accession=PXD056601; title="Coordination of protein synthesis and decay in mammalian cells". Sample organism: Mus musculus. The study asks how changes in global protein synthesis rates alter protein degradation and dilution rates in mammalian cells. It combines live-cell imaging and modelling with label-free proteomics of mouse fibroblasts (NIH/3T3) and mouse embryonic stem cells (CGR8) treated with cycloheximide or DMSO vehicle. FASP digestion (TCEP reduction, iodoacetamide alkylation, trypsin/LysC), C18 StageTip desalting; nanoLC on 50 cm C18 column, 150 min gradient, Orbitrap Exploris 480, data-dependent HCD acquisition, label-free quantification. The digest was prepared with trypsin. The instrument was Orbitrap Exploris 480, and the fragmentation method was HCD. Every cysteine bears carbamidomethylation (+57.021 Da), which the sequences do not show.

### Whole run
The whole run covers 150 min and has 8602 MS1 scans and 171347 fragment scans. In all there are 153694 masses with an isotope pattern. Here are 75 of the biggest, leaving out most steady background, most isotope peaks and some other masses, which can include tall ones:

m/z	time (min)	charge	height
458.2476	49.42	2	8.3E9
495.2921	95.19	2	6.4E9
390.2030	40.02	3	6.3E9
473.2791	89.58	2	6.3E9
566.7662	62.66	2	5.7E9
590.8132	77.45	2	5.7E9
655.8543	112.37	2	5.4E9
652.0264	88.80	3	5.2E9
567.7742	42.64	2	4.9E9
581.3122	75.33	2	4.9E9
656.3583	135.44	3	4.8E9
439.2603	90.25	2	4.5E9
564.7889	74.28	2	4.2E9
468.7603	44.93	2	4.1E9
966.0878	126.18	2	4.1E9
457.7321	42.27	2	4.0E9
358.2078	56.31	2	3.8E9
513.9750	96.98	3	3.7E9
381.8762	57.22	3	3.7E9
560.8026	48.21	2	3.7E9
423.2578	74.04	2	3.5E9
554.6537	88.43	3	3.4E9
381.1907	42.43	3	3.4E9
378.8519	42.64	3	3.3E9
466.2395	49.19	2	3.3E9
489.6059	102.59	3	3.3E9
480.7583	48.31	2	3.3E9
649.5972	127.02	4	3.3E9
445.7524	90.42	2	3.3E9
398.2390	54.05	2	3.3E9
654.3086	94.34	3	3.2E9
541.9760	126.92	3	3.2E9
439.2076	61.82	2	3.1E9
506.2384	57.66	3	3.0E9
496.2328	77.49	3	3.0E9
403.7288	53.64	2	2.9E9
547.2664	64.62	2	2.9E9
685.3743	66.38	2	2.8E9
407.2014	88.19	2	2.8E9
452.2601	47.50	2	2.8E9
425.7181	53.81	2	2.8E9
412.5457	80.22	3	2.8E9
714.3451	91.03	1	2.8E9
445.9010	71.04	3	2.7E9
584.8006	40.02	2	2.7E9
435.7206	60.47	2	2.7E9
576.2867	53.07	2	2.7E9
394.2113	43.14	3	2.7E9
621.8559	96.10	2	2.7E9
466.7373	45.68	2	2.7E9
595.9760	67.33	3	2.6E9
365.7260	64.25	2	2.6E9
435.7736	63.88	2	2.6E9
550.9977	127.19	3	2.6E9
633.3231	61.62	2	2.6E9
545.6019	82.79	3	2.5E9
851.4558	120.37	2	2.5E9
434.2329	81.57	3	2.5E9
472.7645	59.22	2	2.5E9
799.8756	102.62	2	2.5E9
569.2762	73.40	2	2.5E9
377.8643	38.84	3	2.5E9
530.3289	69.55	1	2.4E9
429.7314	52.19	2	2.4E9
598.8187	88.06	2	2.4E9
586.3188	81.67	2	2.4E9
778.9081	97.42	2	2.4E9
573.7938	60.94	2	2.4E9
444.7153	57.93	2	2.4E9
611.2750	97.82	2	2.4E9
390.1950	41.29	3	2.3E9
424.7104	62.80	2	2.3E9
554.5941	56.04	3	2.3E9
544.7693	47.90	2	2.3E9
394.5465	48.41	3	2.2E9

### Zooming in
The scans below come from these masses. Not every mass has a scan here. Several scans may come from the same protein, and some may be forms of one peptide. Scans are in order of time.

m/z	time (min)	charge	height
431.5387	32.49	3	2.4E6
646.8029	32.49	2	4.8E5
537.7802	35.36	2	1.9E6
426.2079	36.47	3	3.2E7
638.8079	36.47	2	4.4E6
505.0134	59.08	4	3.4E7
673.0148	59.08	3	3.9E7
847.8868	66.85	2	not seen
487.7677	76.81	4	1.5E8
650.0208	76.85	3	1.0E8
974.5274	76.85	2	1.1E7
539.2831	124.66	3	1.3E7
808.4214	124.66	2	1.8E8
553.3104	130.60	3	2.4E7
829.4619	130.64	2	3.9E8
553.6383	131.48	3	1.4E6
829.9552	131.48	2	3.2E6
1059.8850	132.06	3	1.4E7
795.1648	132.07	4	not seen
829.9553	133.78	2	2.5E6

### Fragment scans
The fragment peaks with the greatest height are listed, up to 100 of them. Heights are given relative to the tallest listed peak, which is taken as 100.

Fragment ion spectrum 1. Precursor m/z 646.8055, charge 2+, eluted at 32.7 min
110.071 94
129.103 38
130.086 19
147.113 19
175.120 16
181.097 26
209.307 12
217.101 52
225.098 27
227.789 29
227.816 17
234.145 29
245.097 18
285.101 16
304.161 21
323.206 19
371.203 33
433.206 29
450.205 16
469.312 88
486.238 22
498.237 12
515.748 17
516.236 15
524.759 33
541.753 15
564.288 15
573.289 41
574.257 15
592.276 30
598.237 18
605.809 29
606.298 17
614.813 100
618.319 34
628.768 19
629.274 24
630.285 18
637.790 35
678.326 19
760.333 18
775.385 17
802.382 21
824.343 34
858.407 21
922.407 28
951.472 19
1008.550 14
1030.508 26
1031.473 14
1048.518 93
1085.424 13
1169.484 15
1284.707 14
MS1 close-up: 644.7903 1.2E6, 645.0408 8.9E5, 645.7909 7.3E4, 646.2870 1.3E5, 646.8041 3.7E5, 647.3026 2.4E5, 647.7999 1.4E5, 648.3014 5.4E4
Rank 1: M[Oxidation]PPSHQLDHSK (confidence 99%)
Assigned peaks: imm. H 110.07 | y9 1048.52 | a2 217.10 | y10²⁺ 573.29 | y1-H2O 129.10 | p-H2O²⁺ 637.79 | y3 371.20 | y9²⁺ 524.76 | y2 234.15 | b8 922.41 | internal-SH 225.10 | b2-CH4SO 181.10 | y9-H2O 1030.51 | y4 486.24 | b8-CH4SO 858.41 | y1 147.11 | y1-NH3 130.09 | y8 951.47 | b2 245.10 | y9-H2O²⁺ 515.75 | y10-H2O²⁺ 564.29

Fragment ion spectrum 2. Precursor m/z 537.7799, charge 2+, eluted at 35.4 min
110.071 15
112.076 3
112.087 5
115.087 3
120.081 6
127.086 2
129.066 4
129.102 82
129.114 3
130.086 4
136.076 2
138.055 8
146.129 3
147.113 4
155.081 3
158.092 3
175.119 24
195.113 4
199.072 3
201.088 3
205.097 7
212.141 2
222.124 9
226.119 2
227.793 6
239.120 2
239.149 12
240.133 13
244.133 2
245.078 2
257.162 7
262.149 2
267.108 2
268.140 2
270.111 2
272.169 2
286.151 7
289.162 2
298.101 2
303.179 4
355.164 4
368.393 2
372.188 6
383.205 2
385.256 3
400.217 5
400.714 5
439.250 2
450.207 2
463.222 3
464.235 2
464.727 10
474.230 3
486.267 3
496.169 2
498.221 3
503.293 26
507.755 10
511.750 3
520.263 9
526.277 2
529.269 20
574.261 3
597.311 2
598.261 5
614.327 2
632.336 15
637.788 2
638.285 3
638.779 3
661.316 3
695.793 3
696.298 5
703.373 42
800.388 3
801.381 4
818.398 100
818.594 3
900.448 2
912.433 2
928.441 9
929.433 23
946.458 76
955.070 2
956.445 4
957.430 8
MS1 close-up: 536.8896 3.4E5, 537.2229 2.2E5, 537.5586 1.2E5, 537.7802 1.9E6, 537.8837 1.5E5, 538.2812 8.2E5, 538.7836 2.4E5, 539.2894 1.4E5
Rank 1: KQDAESLQR (confidence 99%)
Assigned peaks: y7 818.40 | y8 946.46 | y6 703.37 | y4 503.29 | y1 175.12 | y8-NH3 929.43 | p-NH3²⁺ 529.27 | y5 632.34 | b2-NH3 240.13 | b2-H2O 239.15 | y8-H2O²⁺ 464.73 | y8-H2O 928.44 | b2 257.16 | y2-NH3 286.15 | b3 372.19 | imm. R-NH3 112.09 | b3-NH3 355.16 | y2 303.18 | imm. R 129.11 | y1-NH3 158.09 | y4-NH3 486.27 | internal-AE 201.09 | y7-H2O 800.39 | y5-H2O 614.33 | b8 900.45

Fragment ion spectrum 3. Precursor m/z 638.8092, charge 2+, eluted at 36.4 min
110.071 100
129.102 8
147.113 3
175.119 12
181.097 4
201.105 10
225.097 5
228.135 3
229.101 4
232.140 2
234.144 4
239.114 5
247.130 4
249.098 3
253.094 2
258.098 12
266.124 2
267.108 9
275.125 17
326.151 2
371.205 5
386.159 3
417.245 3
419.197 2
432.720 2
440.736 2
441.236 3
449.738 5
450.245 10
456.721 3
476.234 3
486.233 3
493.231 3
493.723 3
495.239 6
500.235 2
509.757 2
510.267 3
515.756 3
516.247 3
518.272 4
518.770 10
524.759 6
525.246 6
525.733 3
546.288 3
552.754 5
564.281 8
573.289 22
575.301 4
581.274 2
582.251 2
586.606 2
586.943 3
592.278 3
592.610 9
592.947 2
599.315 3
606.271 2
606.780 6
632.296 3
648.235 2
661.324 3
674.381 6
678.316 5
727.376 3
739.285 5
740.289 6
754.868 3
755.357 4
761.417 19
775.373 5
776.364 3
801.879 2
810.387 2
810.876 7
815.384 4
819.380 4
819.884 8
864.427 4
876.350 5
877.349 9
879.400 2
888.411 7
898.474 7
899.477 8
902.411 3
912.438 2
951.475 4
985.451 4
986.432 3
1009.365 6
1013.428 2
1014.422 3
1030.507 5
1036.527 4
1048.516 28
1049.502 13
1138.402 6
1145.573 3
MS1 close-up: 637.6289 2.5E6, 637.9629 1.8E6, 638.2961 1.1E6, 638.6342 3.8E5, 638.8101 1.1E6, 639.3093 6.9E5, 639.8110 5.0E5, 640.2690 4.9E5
Relative to scan 1, this peptide measures about 15.99 Da lighter. Recurring here: that scan's y1, y2, y3, y4, y8, y9, y9²⁺ and y10²⁺. Shifted by that mass: that scan's b2 to 229.10.
Rank 1: MPPSHQLDHSK (confidence 99%)
Assigned peaks: imm. H 110.07 | y9 1048.52 | y10²⁺ 573.29 | a2 201.11 | y10-H2O²⁺ 564.28 | y1-H2O 129.10 | b8-H2O 888.41 | y9²⁺ 524.76 | internal-PSHQLD 678.32 | y9-H2O 1030.51 | y3 371.21 | y2 234.14 | y7 864.43 | b2 229.10 | y8 951.48 | y8²⁺ 476.23 | y9-H2O²⁺ 515.76 | y10 1145.57 | y5 599.32 | y4 486.23 | y1 147.11 | y6 727.38 | y9-NH3²⁺ 516.25 | y7²⁺ 432.72 | b3 326.15
Further peaks fit a co-eluting peptide: HHEDEIDHHSKEIER [z=3] - y1 175.12 | b2 275.13 | y3 417.25 | y4 546.29 | b5 648.24 | y5 674.38 | y6 761.42 | b7 876.35 | y7 898.47

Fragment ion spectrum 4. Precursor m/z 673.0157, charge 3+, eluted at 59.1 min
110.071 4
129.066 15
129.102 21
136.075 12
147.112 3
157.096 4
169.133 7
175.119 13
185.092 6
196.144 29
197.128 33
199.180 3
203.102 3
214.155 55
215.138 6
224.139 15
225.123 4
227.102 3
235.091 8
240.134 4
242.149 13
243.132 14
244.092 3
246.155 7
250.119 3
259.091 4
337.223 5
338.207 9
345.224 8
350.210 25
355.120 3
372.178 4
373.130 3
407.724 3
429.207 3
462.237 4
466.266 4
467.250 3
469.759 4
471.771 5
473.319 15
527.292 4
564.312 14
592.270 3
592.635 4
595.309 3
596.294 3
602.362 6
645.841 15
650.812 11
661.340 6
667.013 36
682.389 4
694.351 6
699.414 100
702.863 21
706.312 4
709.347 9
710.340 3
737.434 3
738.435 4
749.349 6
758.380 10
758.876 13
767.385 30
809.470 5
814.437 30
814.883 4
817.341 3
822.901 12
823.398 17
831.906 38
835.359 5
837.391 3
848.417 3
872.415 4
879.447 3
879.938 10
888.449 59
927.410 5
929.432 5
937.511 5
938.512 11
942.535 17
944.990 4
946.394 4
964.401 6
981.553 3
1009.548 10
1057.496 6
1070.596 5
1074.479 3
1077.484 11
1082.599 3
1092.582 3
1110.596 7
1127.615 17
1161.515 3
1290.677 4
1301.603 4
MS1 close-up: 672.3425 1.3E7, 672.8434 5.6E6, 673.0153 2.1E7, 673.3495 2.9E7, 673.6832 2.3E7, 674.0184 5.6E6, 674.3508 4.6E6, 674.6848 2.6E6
Rank 1: QILEENYGQKDPEKVAR (confidence 99%)
Assigned peaks: y6 699.41 | y15²⁺ 888.45 | a2 214.16 | y14²⁺ 831.91 | p-H2O³⁺ 667.01 | y7 814.44 | y13²⁺ 767.39 | y6²⁺ 350.21 | y12²⁺ 702.86 | y8 942.54 | y10 1127.62 | y14-NH3²⁺ 823.40 | y4 473.32 | b2-H2O 224.14 | y11²⁺ 645.84 | y10²⁺ 564.31 | internal-LE 243.13 | b2 242.15 | y13-NH3²⁺ 758.88 | y1 175.12 | y14-H2O²⁺ 822.90 | imm. Y 136.08 | b11-H2O²⁺ 650.81 | y13-H2O²⁺ 758.38 | y15-NH3²⁺ 879.94 | b6-H2O 709.35 | b3-NH3 338.21 | y3 345.22 | y10-NH3 1110.60 | y2 246.16 | internal-LE-CO 215.14 | y12-NH3²⁺ 694.35 | b9-H2O 1057.50 | y5 602.36 | b3-H2O 337.22 | b8-H2O 929.43 | y9 1070.60 | y8²⁺ 471.77 | b4-H2O 466.27 | internal-LEE 372.18 | b11-NH3 1301.60 | b7-H2O 872.42 | y16²⁺ 944.99 | y6-NH3 682.39 | y15³⁺ 592.64 | internal-EE 259.09 | b2-NH3 225.12 | y11 1290.68 | y9-NH3²⁺ 527.29 | internal-GQKD 429.21 | b5-H2O 595.31 | b6-NH3 710.34 | y15-H2O²⁺ 879.45 | internal-EN 244.09 | b4-NH3 467.25 | y7²⁺ 407.72 | b5-NH3 596.29 | internal-PE 227.10

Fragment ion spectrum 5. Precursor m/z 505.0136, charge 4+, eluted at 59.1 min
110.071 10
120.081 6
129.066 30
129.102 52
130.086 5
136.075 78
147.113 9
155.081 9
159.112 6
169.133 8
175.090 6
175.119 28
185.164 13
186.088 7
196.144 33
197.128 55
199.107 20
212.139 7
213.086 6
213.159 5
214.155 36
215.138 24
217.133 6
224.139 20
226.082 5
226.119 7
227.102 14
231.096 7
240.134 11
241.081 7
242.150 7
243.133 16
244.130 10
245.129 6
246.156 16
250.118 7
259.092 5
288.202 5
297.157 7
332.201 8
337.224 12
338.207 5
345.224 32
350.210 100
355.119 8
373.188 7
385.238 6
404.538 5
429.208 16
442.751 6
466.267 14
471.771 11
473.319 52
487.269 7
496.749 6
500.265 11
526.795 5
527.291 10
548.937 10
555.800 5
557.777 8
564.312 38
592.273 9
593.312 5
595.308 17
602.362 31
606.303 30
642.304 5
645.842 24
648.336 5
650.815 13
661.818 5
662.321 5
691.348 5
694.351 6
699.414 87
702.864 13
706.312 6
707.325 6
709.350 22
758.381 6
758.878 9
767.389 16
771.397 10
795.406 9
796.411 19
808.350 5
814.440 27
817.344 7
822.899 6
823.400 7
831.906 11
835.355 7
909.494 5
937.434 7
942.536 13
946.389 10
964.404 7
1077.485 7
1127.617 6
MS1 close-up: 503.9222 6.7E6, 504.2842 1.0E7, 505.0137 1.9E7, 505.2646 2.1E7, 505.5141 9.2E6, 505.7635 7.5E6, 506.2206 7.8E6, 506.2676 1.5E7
Same neutral mass as scan 4, at another charge and at about the same time. Shared peaks include that scan's y8, y8²⁺, y10, y10²⁺, y11²⁺, y12²⁺, y13²⁺ and y14²⁺.
Rank 1: QILEENYGQKDPEKVAR (confidence 99%)
Assigned peaks: y6²⁺ 350.21 | y6 699.41 | imm. Y 136.08 | y4 473.32 | y10²⁺ 564.31 | a2 214.16 | y3 345.22 | y5 602.36 | y1 175.12 | y7 814.44 | internal-LE-CO 215.14 | y11²⁺ 645.84 | b6-H2O 709.35 | internal-PE-CO 199.11 | b2-H2O 224.14 | b5-H2O 595.31 | internal-GQKD 429.21 | y2 246.16 | internal-LE 243.13 | y13²⁺ 767.39 | b4-H2O 466.27 | internal-PE 227.10 | y8 942.54 | y12²⁺ 702.86 | b11-H2O²⁺ 650.82 | b3-H2O 337.22 | y14²⁺ 831.91 | y8²⁺ 471.77 | y9-NH3²⁺ 527.29 | internal-KD 244.13 | y13-NH3²⁺ 758.88 | internal-EE-CO 231.10 | internal-EE-H2O 241.08 | y14-NH3²⁺ 823.40 | internal-GQ 186.09 | b2 242.15 | y10 1127.62 | internal-DP 213.09 | y14-H2O²⁺ 822.90 | y12-NH3²⁺ 694.35 | y13-H2O²⁺ 758.38 | internal-EE 259.09 | y10-NH3²⁺ 555.80 | y9-H2O²⁺ 526.80 | b3-NH3 338.21

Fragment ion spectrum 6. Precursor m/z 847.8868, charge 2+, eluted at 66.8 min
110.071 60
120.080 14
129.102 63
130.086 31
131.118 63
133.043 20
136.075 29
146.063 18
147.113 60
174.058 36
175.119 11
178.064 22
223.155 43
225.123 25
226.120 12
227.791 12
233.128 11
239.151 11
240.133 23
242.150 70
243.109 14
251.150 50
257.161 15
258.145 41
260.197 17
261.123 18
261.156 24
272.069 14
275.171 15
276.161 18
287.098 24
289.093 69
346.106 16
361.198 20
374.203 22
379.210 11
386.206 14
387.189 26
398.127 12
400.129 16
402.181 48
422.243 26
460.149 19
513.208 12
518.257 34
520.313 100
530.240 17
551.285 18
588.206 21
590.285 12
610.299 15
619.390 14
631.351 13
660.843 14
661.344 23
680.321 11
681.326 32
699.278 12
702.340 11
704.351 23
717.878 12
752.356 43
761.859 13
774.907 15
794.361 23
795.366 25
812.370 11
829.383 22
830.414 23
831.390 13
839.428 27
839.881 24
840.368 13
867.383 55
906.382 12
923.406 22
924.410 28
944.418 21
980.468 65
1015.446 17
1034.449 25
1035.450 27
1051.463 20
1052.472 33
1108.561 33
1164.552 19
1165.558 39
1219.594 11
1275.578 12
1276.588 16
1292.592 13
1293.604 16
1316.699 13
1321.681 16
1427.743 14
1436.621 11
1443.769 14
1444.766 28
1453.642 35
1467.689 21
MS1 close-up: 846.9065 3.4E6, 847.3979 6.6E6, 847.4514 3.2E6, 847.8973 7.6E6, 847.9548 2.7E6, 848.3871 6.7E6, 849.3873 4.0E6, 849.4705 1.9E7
Rank 1: [Acetyl]-MNGNQKLDAYNQEK (confidence 90%)
Assigned peaks: y8 980.47 | y1-H2O 129.10 | y1 147.11 | y7 867.38 | y6 752.36 | y2-H2O 258.15 | b1 174.06 | y4 518.26 | y9 1108.56 | y5 681.33 | y1-NH3 130.09 | imm. Y 136.08 | y3-NH3 387.19 | y12²⁺ 704.35 | a1 146.06 | y10-NH3²⁺ 610.30 | y3-H2O 386.21 | y10-NH3 1219.59

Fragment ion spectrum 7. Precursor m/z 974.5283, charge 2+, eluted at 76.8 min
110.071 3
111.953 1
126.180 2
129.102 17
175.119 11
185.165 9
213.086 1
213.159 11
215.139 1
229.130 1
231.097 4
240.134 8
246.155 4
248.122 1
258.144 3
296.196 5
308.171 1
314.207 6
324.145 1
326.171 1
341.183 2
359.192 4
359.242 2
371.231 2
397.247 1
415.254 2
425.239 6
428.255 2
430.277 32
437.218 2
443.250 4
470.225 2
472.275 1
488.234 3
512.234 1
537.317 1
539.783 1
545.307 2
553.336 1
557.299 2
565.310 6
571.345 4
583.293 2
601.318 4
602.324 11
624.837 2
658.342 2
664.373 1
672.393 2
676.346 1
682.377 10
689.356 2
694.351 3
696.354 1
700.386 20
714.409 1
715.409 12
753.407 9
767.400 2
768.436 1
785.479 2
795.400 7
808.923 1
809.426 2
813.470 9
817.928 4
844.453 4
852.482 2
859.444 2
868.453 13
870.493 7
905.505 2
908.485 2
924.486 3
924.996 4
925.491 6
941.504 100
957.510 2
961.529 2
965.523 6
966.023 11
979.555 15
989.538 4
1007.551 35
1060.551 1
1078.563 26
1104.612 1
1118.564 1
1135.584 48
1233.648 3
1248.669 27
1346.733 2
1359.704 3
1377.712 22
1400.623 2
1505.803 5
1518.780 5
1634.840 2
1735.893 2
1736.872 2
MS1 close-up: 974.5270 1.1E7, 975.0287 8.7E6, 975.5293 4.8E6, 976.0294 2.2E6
Rank 1: VLTEKELGHPEIGDAIAR (confidence 99%)
Assigned peaks: y9 941.50 | y11 1135.58 | b9 1007.55 | y4 430.28 | y12 1248.67 | y10 1078.56 | y13 1377.71 | b6 700.39 | a9 979.56 | y16²⁺ 868.45 | y7 715.41 | y1 175.12 | y6 602.32 | b2 213.16 | p-NH3²⁺ 966.02 | b6-H2O 682.38 | y14²⁺ 753.41 | b7 813.47 | a2 185.17 | internal-EK-H2O 240.13 | b8 870.49 | p-H2O²⁺ 965.52 | b4-H2O 425.24 | b3 314.21 | y17²⁺ 13C 925.49 | y14 1505.80 | b14 1518.78 | b3-H2O 296.20 | y17²⁺ 925.00 | y15²⁺ 817.93 | b4 443.25 | internal-TEK 359.19 | b5 571.35 | b9-H2O 989.54 | y2 246.16 | internal-TE 231.10 | y8 844.45 | internal-TEKE 488.23 | internal-EK 258.14 | y13-H2O 1359.70 | y9-NH3 924.49 | imm. H 110.07 | b11 1233.65 | y13²⁺ 689.36 | a7 785.48 | b12 1346.73 | y15 1634.84 | a6 672.39 | y5 545.31 | internal-TEK-H2O 341.18 | y16 1735.89 | y12²⁺ 624.84 | b8-H2O 852.48 | y3 359.24 | internal-KEL 371.23 | a4 415.25 | y15-H2O²⁺ 13C 809.43 | y16-H2O²⁺ 859.44 | y10-H2O 1060.55 | y2-NH3 229.13 | y11-NH3 1118.56 | internal-PEIGD 512.23 | internal-LTEK 472.28 | b10 1104.61 | b5-H2O 553.34 | internal-TE-H2O 213.09 | y15-H2O²⁺ 808.92 | y10²⁺ 539.78 | internal-LGH 308.17 | internal-LT 215.14

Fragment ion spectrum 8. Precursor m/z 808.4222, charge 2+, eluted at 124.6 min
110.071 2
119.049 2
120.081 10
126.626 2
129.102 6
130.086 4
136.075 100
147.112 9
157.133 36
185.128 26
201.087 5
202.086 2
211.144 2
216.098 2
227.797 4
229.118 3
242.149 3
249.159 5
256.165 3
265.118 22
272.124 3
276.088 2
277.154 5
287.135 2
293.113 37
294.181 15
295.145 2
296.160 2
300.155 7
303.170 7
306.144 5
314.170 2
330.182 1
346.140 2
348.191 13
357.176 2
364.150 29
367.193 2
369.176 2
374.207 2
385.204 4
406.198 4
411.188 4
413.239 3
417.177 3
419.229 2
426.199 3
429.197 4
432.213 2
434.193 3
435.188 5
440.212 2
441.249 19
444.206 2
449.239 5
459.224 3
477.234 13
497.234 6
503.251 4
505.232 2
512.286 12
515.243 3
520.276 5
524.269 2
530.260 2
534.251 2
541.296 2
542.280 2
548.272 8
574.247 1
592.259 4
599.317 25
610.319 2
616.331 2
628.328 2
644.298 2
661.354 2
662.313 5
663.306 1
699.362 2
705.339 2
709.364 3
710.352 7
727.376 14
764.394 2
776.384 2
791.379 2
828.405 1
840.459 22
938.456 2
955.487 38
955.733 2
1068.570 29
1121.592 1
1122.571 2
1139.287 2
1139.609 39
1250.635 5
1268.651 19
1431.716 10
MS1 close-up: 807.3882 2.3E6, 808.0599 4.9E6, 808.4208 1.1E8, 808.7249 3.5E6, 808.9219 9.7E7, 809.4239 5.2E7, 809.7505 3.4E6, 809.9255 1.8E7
Rank 1: ALYEALDLQSAFFK (confidence 99%)
Assigned peaks: imm. Y 136.08 | y10 1139.61 | y8 955.49 | internal-YE 293.11 | a2 157.13 | internal-YEA 364.15 | y9 1068.57 | b2 185.13 | y5 599.32 | y7 840.46 | internal-YE-CO 265.12 | y11 1268.65 | y3 441.25 | y2 294.18 | y6 727.38 | b3 348.19 | b4 477.23 | y4 512.29 | imm. F 120.08 | y12 1431.72 | y1 147.11 | b5 548.27 | y6-NH3 710.35 | internal-ALD 300.16 | y1-H2O 129.10 | a4 449.24 | y11-H2O 1250.64 | a5 520.28 | y2-NH3 277.15 | internal-SAF 306.14 | internal-EA 201.09 | internal-LYE 406.20 | y1-NH3 130.09 | internal-EALD 429.20 | y6-H2O 709.36 | internal-LD 229.12 | b4-H2O 459.22 | internal-LQ 242.15 | internal-ALDL 413.24 | internal-QSA 287.14 | b7 776.38 | internal-EAL-H2O 296.16 | internal-DLQ 357.18 | internal-EAL 314.17 | internal-DLQS 444.21 | b6 661.35 | y8-NH3 938.46 | b5-H2O 530.26 | internal-YEA-H2O 346.14 | internal-QS 216.10 | y13-NH3²⁺ 764.39 | internal-FF 295.15 | y10-NH3 1122.57 | y10-H2O 1121.59 | b3-H2O 330.18

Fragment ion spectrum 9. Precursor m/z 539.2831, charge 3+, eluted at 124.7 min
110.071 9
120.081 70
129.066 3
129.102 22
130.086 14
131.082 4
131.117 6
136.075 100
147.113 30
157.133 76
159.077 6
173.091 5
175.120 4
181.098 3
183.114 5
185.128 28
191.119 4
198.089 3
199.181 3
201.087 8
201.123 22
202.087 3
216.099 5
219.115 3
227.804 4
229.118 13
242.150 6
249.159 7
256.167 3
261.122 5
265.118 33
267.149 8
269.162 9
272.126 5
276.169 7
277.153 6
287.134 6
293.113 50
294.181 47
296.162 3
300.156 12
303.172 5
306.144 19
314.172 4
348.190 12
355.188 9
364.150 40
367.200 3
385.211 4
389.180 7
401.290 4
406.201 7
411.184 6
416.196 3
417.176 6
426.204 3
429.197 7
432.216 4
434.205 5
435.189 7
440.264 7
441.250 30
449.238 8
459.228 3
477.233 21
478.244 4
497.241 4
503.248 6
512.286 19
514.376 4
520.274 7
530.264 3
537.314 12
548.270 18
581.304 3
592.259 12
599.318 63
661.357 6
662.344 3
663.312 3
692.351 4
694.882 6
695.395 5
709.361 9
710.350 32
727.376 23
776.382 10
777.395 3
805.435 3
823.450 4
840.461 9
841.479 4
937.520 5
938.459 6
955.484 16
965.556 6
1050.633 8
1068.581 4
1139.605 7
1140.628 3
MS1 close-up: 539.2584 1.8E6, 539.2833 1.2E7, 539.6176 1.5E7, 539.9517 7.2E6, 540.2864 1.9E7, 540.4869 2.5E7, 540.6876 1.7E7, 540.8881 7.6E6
Same neutral mass as scan 8, at another charge and at about the same time. The peaks in common include that scan's y3, y4, y5, y6, y7, y8, y9 and y10.
Rank 1: ALYEALDLQSAFFK (confidence 99%)
Assigned peaks: imm. Y 136.08 | a2 157.13 | imm. F 120.08 | y5 599.32 | internal-YE 293.11 | y2 294.18 | internal-YEA 364.15 | internal-YE-CO 265.12 | y6-NH3 710.35 | y3 441.25 | y1 147.11 | b2 185.13 | y6 727.38 | y1-H2O 129.10 | internal-LD-CO 201.12 | b4 477.23 | internal-SAF 306.14 | y4 512.29 | b5 548.27 | y8 955.48 | y1-NH3 130.09 | internal-LD 229.12 | b3 348.19 | internal-ALD 300.16 | b7 776.38 | y7 840.46 | y6-H2O 709.36 | y6-H2O²⁺ 355.19 | internal-EA 201.09 | a4 449.24 | a5 520.27 | internal-EALD 429.20 | y2-H2O 276.17 | y10 1139.61 | internal-LQ 242.15 | internal-SA 159.08 | internal-QSA 287.13 | y2-NH3 277.15 | b6 661.36 | y8-NH3 938.46 | internal-EA-CO 173.09 | internal-QSAF 434.21 | internal-QS 216.10 | internal-SA-CO 131.08 | internal-AF-CO 191.12 | y8²⁺ 478.24 | internal-EAL 314.17 | y9 1068.58 | internal-QS-H2O 198.09 | y5-H2O 581.30 | internal-EAL-H2O 296.16 | internal-AF 219.12 | b5-H2O 530.26 | b4-H2O 459.23

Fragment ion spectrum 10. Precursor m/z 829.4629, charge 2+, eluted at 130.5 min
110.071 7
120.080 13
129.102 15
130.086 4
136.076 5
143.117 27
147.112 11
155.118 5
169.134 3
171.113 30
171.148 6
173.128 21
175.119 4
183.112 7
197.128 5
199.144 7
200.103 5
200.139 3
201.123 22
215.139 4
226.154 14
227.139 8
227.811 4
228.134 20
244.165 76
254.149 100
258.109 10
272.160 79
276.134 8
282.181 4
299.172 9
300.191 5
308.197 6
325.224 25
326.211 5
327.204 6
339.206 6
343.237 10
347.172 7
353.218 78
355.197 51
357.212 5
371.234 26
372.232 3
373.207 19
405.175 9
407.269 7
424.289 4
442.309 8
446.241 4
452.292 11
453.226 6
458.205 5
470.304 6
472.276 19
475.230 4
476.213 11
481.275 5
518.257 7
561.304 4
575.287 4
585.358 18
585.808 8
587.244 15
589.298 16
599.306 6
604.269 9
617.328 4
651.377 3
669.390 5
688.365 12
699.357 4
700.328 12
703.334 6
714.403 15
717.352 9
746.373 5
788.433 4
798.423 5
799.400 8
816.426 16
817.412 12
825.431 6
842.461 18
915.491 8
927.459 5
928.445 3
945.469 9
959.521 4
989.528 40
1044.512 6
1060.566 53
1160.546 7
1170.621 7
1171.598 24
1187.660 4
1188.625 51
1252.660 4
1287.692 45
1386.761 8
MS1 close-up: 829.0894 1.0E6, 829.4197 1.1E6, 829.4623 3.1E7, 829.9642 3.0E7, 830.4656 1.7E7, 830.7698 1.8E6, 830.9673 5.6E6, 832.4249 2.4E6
Rank 1: GLTVVQAFQELVEPK (confidence 99%)
Assigned peaks: b3-H2O 254.15 | b3 272.16 | b4-H2O 353.22 | y2 244.17 | y9 1060.57 | y3-H2O 355.20 | y10 1188.63 | y11 1287.69 | y8 989.53 | b2 171.11 | a2 143.12 | y10-NH3 1171.60 | internal-TV 201.12 | internal-TV-CO 173.13 | internal-VQ 228.13 | y3 373.21 | y4 472.28 | y7 842.46 | y5 585.36 | y1-H2O 129.10 | y6 714.40 | y2-H2O 226.15 | imm. F 120.08 | y1 147.11 | internal-AFQE 476.21 | internal-QE 258.11 | internal-FQE 405.18 | internal-VQA 299.17 | y2-NH3 227.14 | internal-FQ 276.13 | y12 1386.76 | y10-H2O²⁺ 585.81 | internal-FQEL 518.26 | internal-VV 199.14 | y10-H2O 1170.62 | internal-QAF 347.17 | internal-TV-H2O 183.11 | internal-VVQ 327.20 | y7-NH3 825.43 | internal-VV-CO 171.15 | internal-LT-H2O 197.13 | b7 669.39 | internal-TVV 300.19 | internal-QA 200.10 | internal-TVV-H2O 282.18 | internal-LT 215.14 | internal-QAFQ 475.23 | y1-NH3 130.09 | internal-VQAF 446.24 | b7-H2O 651.38 | internal-VQ-CO 200.14

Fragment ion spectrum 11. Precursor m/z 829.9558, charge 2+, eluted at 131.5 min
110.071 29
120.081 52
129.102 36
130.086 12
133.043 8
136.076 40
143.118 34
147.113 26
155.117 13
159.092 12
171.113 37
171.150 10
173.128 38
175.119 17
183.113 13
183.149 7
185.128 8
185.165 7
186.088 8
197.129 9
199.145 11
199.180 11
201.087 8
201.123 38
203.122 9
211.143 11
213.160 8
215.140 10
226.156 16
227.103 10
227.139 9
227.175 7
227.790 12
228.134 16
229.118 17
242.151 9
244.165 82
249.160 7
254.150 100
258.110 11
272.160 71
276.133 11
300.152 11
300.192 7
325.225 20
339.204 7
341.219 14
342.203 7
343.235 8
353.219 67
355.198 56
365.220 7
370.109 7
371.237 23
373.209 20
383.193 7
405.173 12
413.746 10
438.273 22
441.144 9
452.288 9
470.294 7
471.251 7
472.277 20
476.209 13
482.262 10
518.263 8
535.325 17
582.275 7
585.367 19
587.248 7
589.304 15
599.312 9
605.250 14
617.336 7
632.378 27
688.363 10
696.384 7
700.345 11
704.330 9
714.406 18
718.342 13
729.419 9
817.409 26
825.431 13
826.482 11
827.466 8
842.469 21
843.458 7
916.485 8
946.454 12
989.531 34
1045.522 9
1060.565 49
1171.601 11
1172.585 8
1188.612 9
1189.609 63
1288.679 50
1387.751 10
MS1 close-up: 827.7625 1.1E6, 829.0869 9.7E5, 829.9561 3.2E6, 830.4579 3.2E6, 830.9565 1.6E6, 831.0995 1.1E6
Compared with scan 10, the neutral mass is about 0.99 Da heavier. Shared peaks include that scan's y2, y3, y4, y5, y6, y7, y8 and y9. Moved by the same mass: that scan's y10 to 1189.61, y11 to 1288.68, y12 to 1387.75.
Rank 1: GLTVVQ[Deamidated]AFQELVEPK (confidence 99%)
Assigned peaks: b3-H2O 254.15 | y2 244.17 | b3 272.16 | b4-H2O 353.22 | y10 1189.61 | y3-H2O 355.20 | imm. F 120.08 | y11 1288.68 | y9 1060.57 | internal-TV 201.12 | internal-TV-CO 173.13 | b2 171.11 | y1-H2O 129.10 | y8 989.53 | a2 143.12 | y1 147.11 | y7 842.47 | y3 373.21 | y4 472.28 | y5 585.37 | y6 714.41 | internal-VQ[Deamidated] 229.12 | y2-H2O 226.16 | y7-NH3 825.43 | internal-TV-H2O 183.11 | y1-NH3 130.09 | y10-H2O 1171.60 | internal-VV 199.15 | internal-FQ 276.13 | internal-QE 258.11 | internal-VV-CO 171.15 | y12 1387.75 | internal-LT 215.14 | internal-EP 227.10 | internal-LT-H2O 197.13 | b5-H2O 452.29 | y2-NH3 227.14 | internal-LV 213.16 | y10-NH3 1172.59 | internal-FQEL 518.26 | internal-Q[Deamidated]A 201.09 | b5 470.29 | internal-LV-CO 185.17 | internal-TVV 300.19 | y6-H2O 696.38 | internal-ELV 342.20

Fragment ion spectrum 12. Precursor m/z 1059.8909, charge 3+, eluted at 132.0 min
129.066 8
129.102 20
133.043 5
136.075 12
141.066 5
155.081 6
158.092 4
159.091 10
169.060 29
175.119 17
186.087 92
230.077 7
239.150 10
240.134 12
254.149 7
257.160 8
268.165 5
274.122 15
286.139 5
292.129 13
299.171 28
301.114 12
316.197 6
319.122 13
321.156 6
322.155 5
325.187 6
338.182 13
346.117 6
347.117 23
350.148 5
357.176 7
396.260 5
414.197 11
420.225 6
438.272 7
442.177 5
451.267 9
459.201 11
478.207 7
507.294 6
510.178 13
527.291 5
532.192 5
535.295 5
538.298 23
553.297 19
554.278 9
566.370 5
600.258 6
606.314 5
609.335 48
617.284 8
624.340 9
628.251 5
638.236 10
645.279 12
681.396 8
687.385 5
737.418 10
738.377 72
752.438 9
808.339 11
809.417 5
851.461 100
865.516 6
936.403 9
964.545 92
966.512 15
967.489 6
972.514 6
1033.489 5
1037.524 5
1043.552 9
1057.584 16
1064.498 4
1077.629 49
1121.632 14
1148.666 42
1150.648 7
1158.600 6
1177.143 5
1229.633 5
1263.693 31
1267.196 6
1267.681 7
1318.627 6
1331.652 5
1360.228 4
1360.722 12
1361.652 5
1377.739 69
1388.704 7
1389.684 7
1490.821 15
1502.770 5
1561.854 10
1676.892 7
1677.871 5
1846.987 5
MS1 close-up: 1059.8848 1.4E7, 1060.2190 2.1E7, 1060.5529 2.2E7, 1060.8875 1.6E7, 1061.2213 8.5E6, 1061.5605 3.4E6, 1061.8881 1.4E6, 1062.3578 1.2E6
Rank 1: GQICWYQKPGIGLDAINDALLLEASIYR (confidence 90%)
Assigned peaks: y7 851.46 | b2 186.09 | y8 964.55 | y6 738.38 | y12 1377.74 | y9 1077.63 | y5 609.34 | y10 1148.67 | y11 1263.69 | b2-NH3 169.06 | b3 299.17 | y4 538.30 | internal-CW 347.12 | internal-PGIGLD 553.30 | y1 175.12 | y20²⁺ 1057.58 | internal-IC 274.12 | y13 1490.82 | y21²⁺ 1121.63 | internal-CW-CO 319.12 | y2 338.18 | internal-CWY 510.18 | internal-YQ 292.13 | imm. Y 136.08 | y24²⁺ 13C 1360.72 | b5 645.28 | internal-NDA 301.11 | b4 459.20 | b6 808.34 | internal-DAIN 414.20 | imm. W 159.09 | internal-CWYQ 638.24 | y14 1561.85 | y3 451.27 | b7 936.40 | internal-QK 257.16 | a5 617.28 | internal-GLDA 357.18 | internal-ND 230.08 | internal-PGIGL 438.27 | y15 1676.89 | internal-WYQ 478.21 | internal-PG 155.08 | internal-PGIG 325.19 | y2-NH3 321.16 | y23²⁺ 1267.20 | internal-YQK 420.23 | internal-GLD 286.14 | b11 1331.65 | internal-WY-CO 322.16 | y22-NH3²⁺ 1177.14 | internal-PGI 268.17 | internal-KPGI 396.26 | imm. C(cam) 133.04 | internal-WY 350.15 | y17 1846.99 | b4-NH3 442.18 | b5-NH3 628.25 | y24²⁺ 1360.23 | b8 1064.50 | a2 158.09

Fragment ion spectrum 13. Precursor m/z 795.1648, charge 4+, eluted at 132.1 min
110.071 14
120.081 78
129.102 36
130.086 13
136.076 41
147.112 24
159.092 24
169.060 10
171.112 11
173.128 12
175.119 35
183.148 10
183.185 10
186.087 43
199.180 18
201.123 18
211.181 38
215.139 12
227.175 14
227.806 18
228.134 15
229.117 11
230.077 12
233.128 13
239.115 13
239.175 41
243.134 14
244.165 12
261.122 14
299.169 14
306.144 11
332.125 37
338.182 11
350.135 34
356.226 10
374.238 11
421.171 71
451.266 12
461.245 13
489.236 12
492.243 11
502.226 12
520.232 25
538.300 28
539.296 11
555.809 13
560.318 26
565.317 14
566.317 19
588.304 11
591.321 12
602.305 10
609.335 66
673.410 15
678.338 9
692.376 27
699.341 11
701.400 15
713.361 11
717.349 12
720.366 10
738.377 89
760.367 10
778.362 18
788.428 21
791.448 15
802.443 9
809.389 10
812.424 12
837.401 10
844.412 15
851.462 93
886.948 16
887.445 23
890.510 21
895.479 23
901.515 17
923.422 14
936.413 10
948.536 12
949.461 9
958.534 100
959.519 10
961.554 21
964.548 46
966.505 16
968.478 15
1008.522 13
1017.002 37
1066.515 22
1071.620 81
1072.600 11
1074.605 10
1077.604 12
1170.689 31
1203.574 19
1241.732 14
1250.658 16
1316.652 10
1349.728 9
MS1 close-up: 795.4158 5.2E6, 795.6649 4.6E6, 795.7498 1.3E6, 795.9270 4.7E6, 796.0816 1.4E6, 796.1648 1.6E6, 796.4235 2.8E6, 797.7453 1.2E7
The same neutral mass as scan 12, in a different charge state and at about the same time. The peaks in common include that scan's y1, y2, y3, y4, y5, y6, y7 and y8.
Rank 1: GQICWYQKPGIGLDAINDALLLEASIYR (confidence 90%)
Assigned peaks: y7 851.46 | y6 738.38 | y5 609.34 | y8 964.55 | b2 186.09 | imm. Y 136.08 | y1 175.12 | y4 538.30 | imm. W 159.09 | internal-GIG 228.13 | b15²⁺ 844.41 | b3 299.17 | y5-H2O 591.32 | y3 451.27 | y2 338.18 | b2-NH3 169.06 | y6-H2O 720.37 | b17-NH3²⁺ 949.46

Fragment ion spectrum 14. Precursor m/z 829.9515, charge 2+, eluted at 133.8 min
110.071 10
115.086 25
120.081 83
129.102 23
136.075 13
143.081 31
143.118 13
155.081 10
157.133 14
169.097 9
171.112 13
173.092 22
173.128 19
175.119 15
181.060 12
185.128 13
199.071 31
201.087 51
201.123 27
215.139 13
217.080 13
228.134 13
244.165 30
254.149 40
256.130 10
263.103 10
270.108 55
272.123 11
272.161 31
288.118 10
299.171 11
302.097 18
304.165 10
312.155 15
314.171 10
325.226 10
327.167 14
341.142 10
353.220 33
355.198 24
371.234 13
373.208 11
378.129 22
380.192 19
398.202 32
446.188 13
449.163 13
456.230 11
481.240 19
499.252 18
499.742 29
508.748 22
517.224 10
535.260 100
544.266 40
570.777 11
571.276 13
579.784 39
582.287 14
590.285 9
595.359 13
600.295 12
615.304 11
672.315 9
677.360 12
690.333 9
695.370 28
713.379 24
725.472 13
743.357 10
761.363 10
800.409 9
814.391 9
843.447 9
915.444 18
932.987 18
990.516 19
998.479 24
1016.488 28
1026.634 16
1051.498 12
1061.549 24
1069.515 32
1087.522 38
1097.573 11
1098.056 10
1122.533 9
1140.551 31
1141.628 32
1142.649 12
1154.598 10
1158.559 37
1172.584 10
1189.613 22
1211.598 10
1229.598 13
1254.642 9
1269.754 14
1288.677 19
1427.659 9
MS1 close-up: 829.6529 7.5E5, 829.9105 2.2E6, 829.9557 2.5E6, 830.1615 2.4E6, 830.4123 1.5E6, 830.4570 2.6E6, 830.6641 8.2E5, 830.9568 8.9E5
The same precursor as scan 11, but 2 min later. A modification may sit on another residue here, which would move the fragments between the two sites. The peaks in common include that scan's b2, b3, y2, y3, y10 and y11.
Rank 1: GLTVVQAFQ[Deamidated]ELVEPK (confidence 95%)
Assigned peaks: imm. F 120.08 | b3-H2O 254.15 | b4-H2O 353.22 | b3 272.16 | y2 244.17 | y9 1061.55 | y3-H2O 355.20 | y1-H2O 129.10 | y10 1189.61 | y8 990.52 | y11 1288.68 | a2 143.12 | b2 171.11 | b4 371.23 | internal-VQA 299.17 | y3 373.21 | y10-NH3 1172.58 | y7 843.45

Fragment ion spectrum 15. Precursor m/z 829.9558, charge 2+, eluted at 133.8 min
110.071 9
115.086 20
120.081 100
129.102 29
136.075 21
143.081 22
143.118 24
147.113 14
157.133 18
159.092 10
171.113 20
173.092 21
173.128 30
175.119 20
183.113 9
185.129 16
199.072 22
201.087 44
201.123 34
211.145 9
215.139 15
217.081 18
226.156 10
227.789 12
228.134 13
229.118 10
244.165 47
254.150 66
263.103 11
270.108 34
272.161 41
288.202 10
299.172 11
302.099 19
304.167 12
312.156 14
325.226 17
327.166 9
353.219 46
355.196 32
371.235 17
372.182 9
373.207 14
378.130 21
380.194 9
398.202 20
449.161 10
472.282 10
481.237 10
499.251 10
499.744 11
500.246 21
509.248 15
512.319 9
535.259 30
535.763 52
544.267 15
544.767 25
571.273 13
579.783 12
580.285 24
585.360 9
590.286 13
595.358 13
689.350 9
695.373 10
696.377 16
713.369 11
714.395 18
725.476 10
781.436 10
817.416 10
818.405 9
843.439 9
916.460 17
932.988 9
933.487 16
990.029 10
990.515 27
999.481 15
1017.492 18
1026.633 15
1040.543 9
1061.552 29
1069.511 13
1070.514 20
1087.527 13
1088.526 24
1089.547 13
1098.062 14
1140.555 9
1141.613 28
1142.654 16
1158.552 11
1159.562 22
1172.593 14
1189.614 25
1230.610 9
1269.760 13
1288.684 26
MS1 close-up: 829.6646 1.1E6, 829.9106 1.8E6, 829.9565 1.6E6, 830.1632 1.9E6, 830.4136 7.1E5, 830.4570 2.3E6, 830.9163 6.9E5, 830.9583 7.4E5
The same precursor as scan 11, but 2 min later. A modification may sit on another residue here, which would move the fragments between the two sites. Recurring here: scan 11's y1, y2, y3, y4, y5, y6, y10 and y11.
Rank 1: GLTVVQAFQ[Deamidated]ELVEPK (confidence 99%)
Assigned peaks: imm. F 120.08 | b3-H2O 254.15 | y2 244.17 | b4-H2O 353.22 | b3 272.16 | y3-H2O 355.20 | y1-H2O 129.10 | y9 1061.55 | y8 990.52 | y11 1288.68 | y10 1189.61 | a2 143.12 | b2 171.11 | y6 714.40 | b4 371.24 | y10-NH3 1172.59 | y3 373.21 | y1 147.11 | internal-VQA 299.17 | y4 472.28 | y2-H2O 226.16 | y7 843.44 | y5 585.36

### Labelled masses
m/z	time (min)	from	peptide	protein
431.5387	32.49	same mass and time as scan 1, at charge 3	M[Oxidation]PPSHQLDHSK	Arhgap1
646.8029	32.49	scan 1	M[Oxidation]PPSHQLDHSK	Arhgap1
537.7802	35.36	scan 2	KQDAESLQR	Fdps
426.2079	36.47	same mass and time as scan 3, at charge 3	MPPSHQLDHSK	Arhgap1
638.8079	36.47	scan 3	MPPSHQLDHSK	Arhgap1
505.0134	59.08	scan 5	QILEENYGQKDPEKVAR	Fdps
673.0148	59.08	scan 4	QILEENYGQKDPEKVAR	Fdps
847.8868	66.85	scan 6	[Acetyl]-MNGNQKLDAYNQEK	Fdps
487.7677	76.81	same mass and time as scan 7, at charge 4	VLTEKELGHPEIGDAIAR	Fdps
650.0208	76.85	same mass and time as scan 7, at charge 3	VLTEKELGHPEIGDAIAR	Fdps
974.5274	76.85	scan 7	VLTEKELGHPEIGDAIAR	Fdps
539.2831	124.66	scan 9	ALYEALDLQSAFFK	Fdps
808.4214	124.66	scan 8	ALYEALDLQSAFFK	Fdps
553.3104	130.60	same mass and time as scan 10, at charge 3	GLTVVQAFQELVEPK	Fdps
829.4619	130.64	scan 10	GLTVVQAFQELVEPK	Fdps
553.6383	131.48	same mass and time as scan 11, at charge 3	GLTVVQ[Deamidated]AFQELVEPK	Fdps
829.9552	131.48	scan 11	GLTVVQ[Deamidated]AFQELVEPK	Fdps
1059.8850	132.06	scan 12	GQICWYQKPGIGLDAINDALLLEASIYR	Fdps
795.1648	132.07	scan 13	GQICWYQKPGIGLDAINDALLLEASIYR	Fdps
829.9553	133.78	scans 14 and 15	GLTVVQAFQ[Deamidated]ELVEPK	Fdps

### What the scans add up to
- Scans 2, 4, 5, 6, 7, 8, 9, 10, 11, 12, 13, 14 and 15: 7 peptides of Farnesyl pyrophosphate synthase (Fdps, Q920E5). These scans cover residues 1-14, 27-44, 61-84, 114-141, 284-300 and 303-316 of its 353 residues.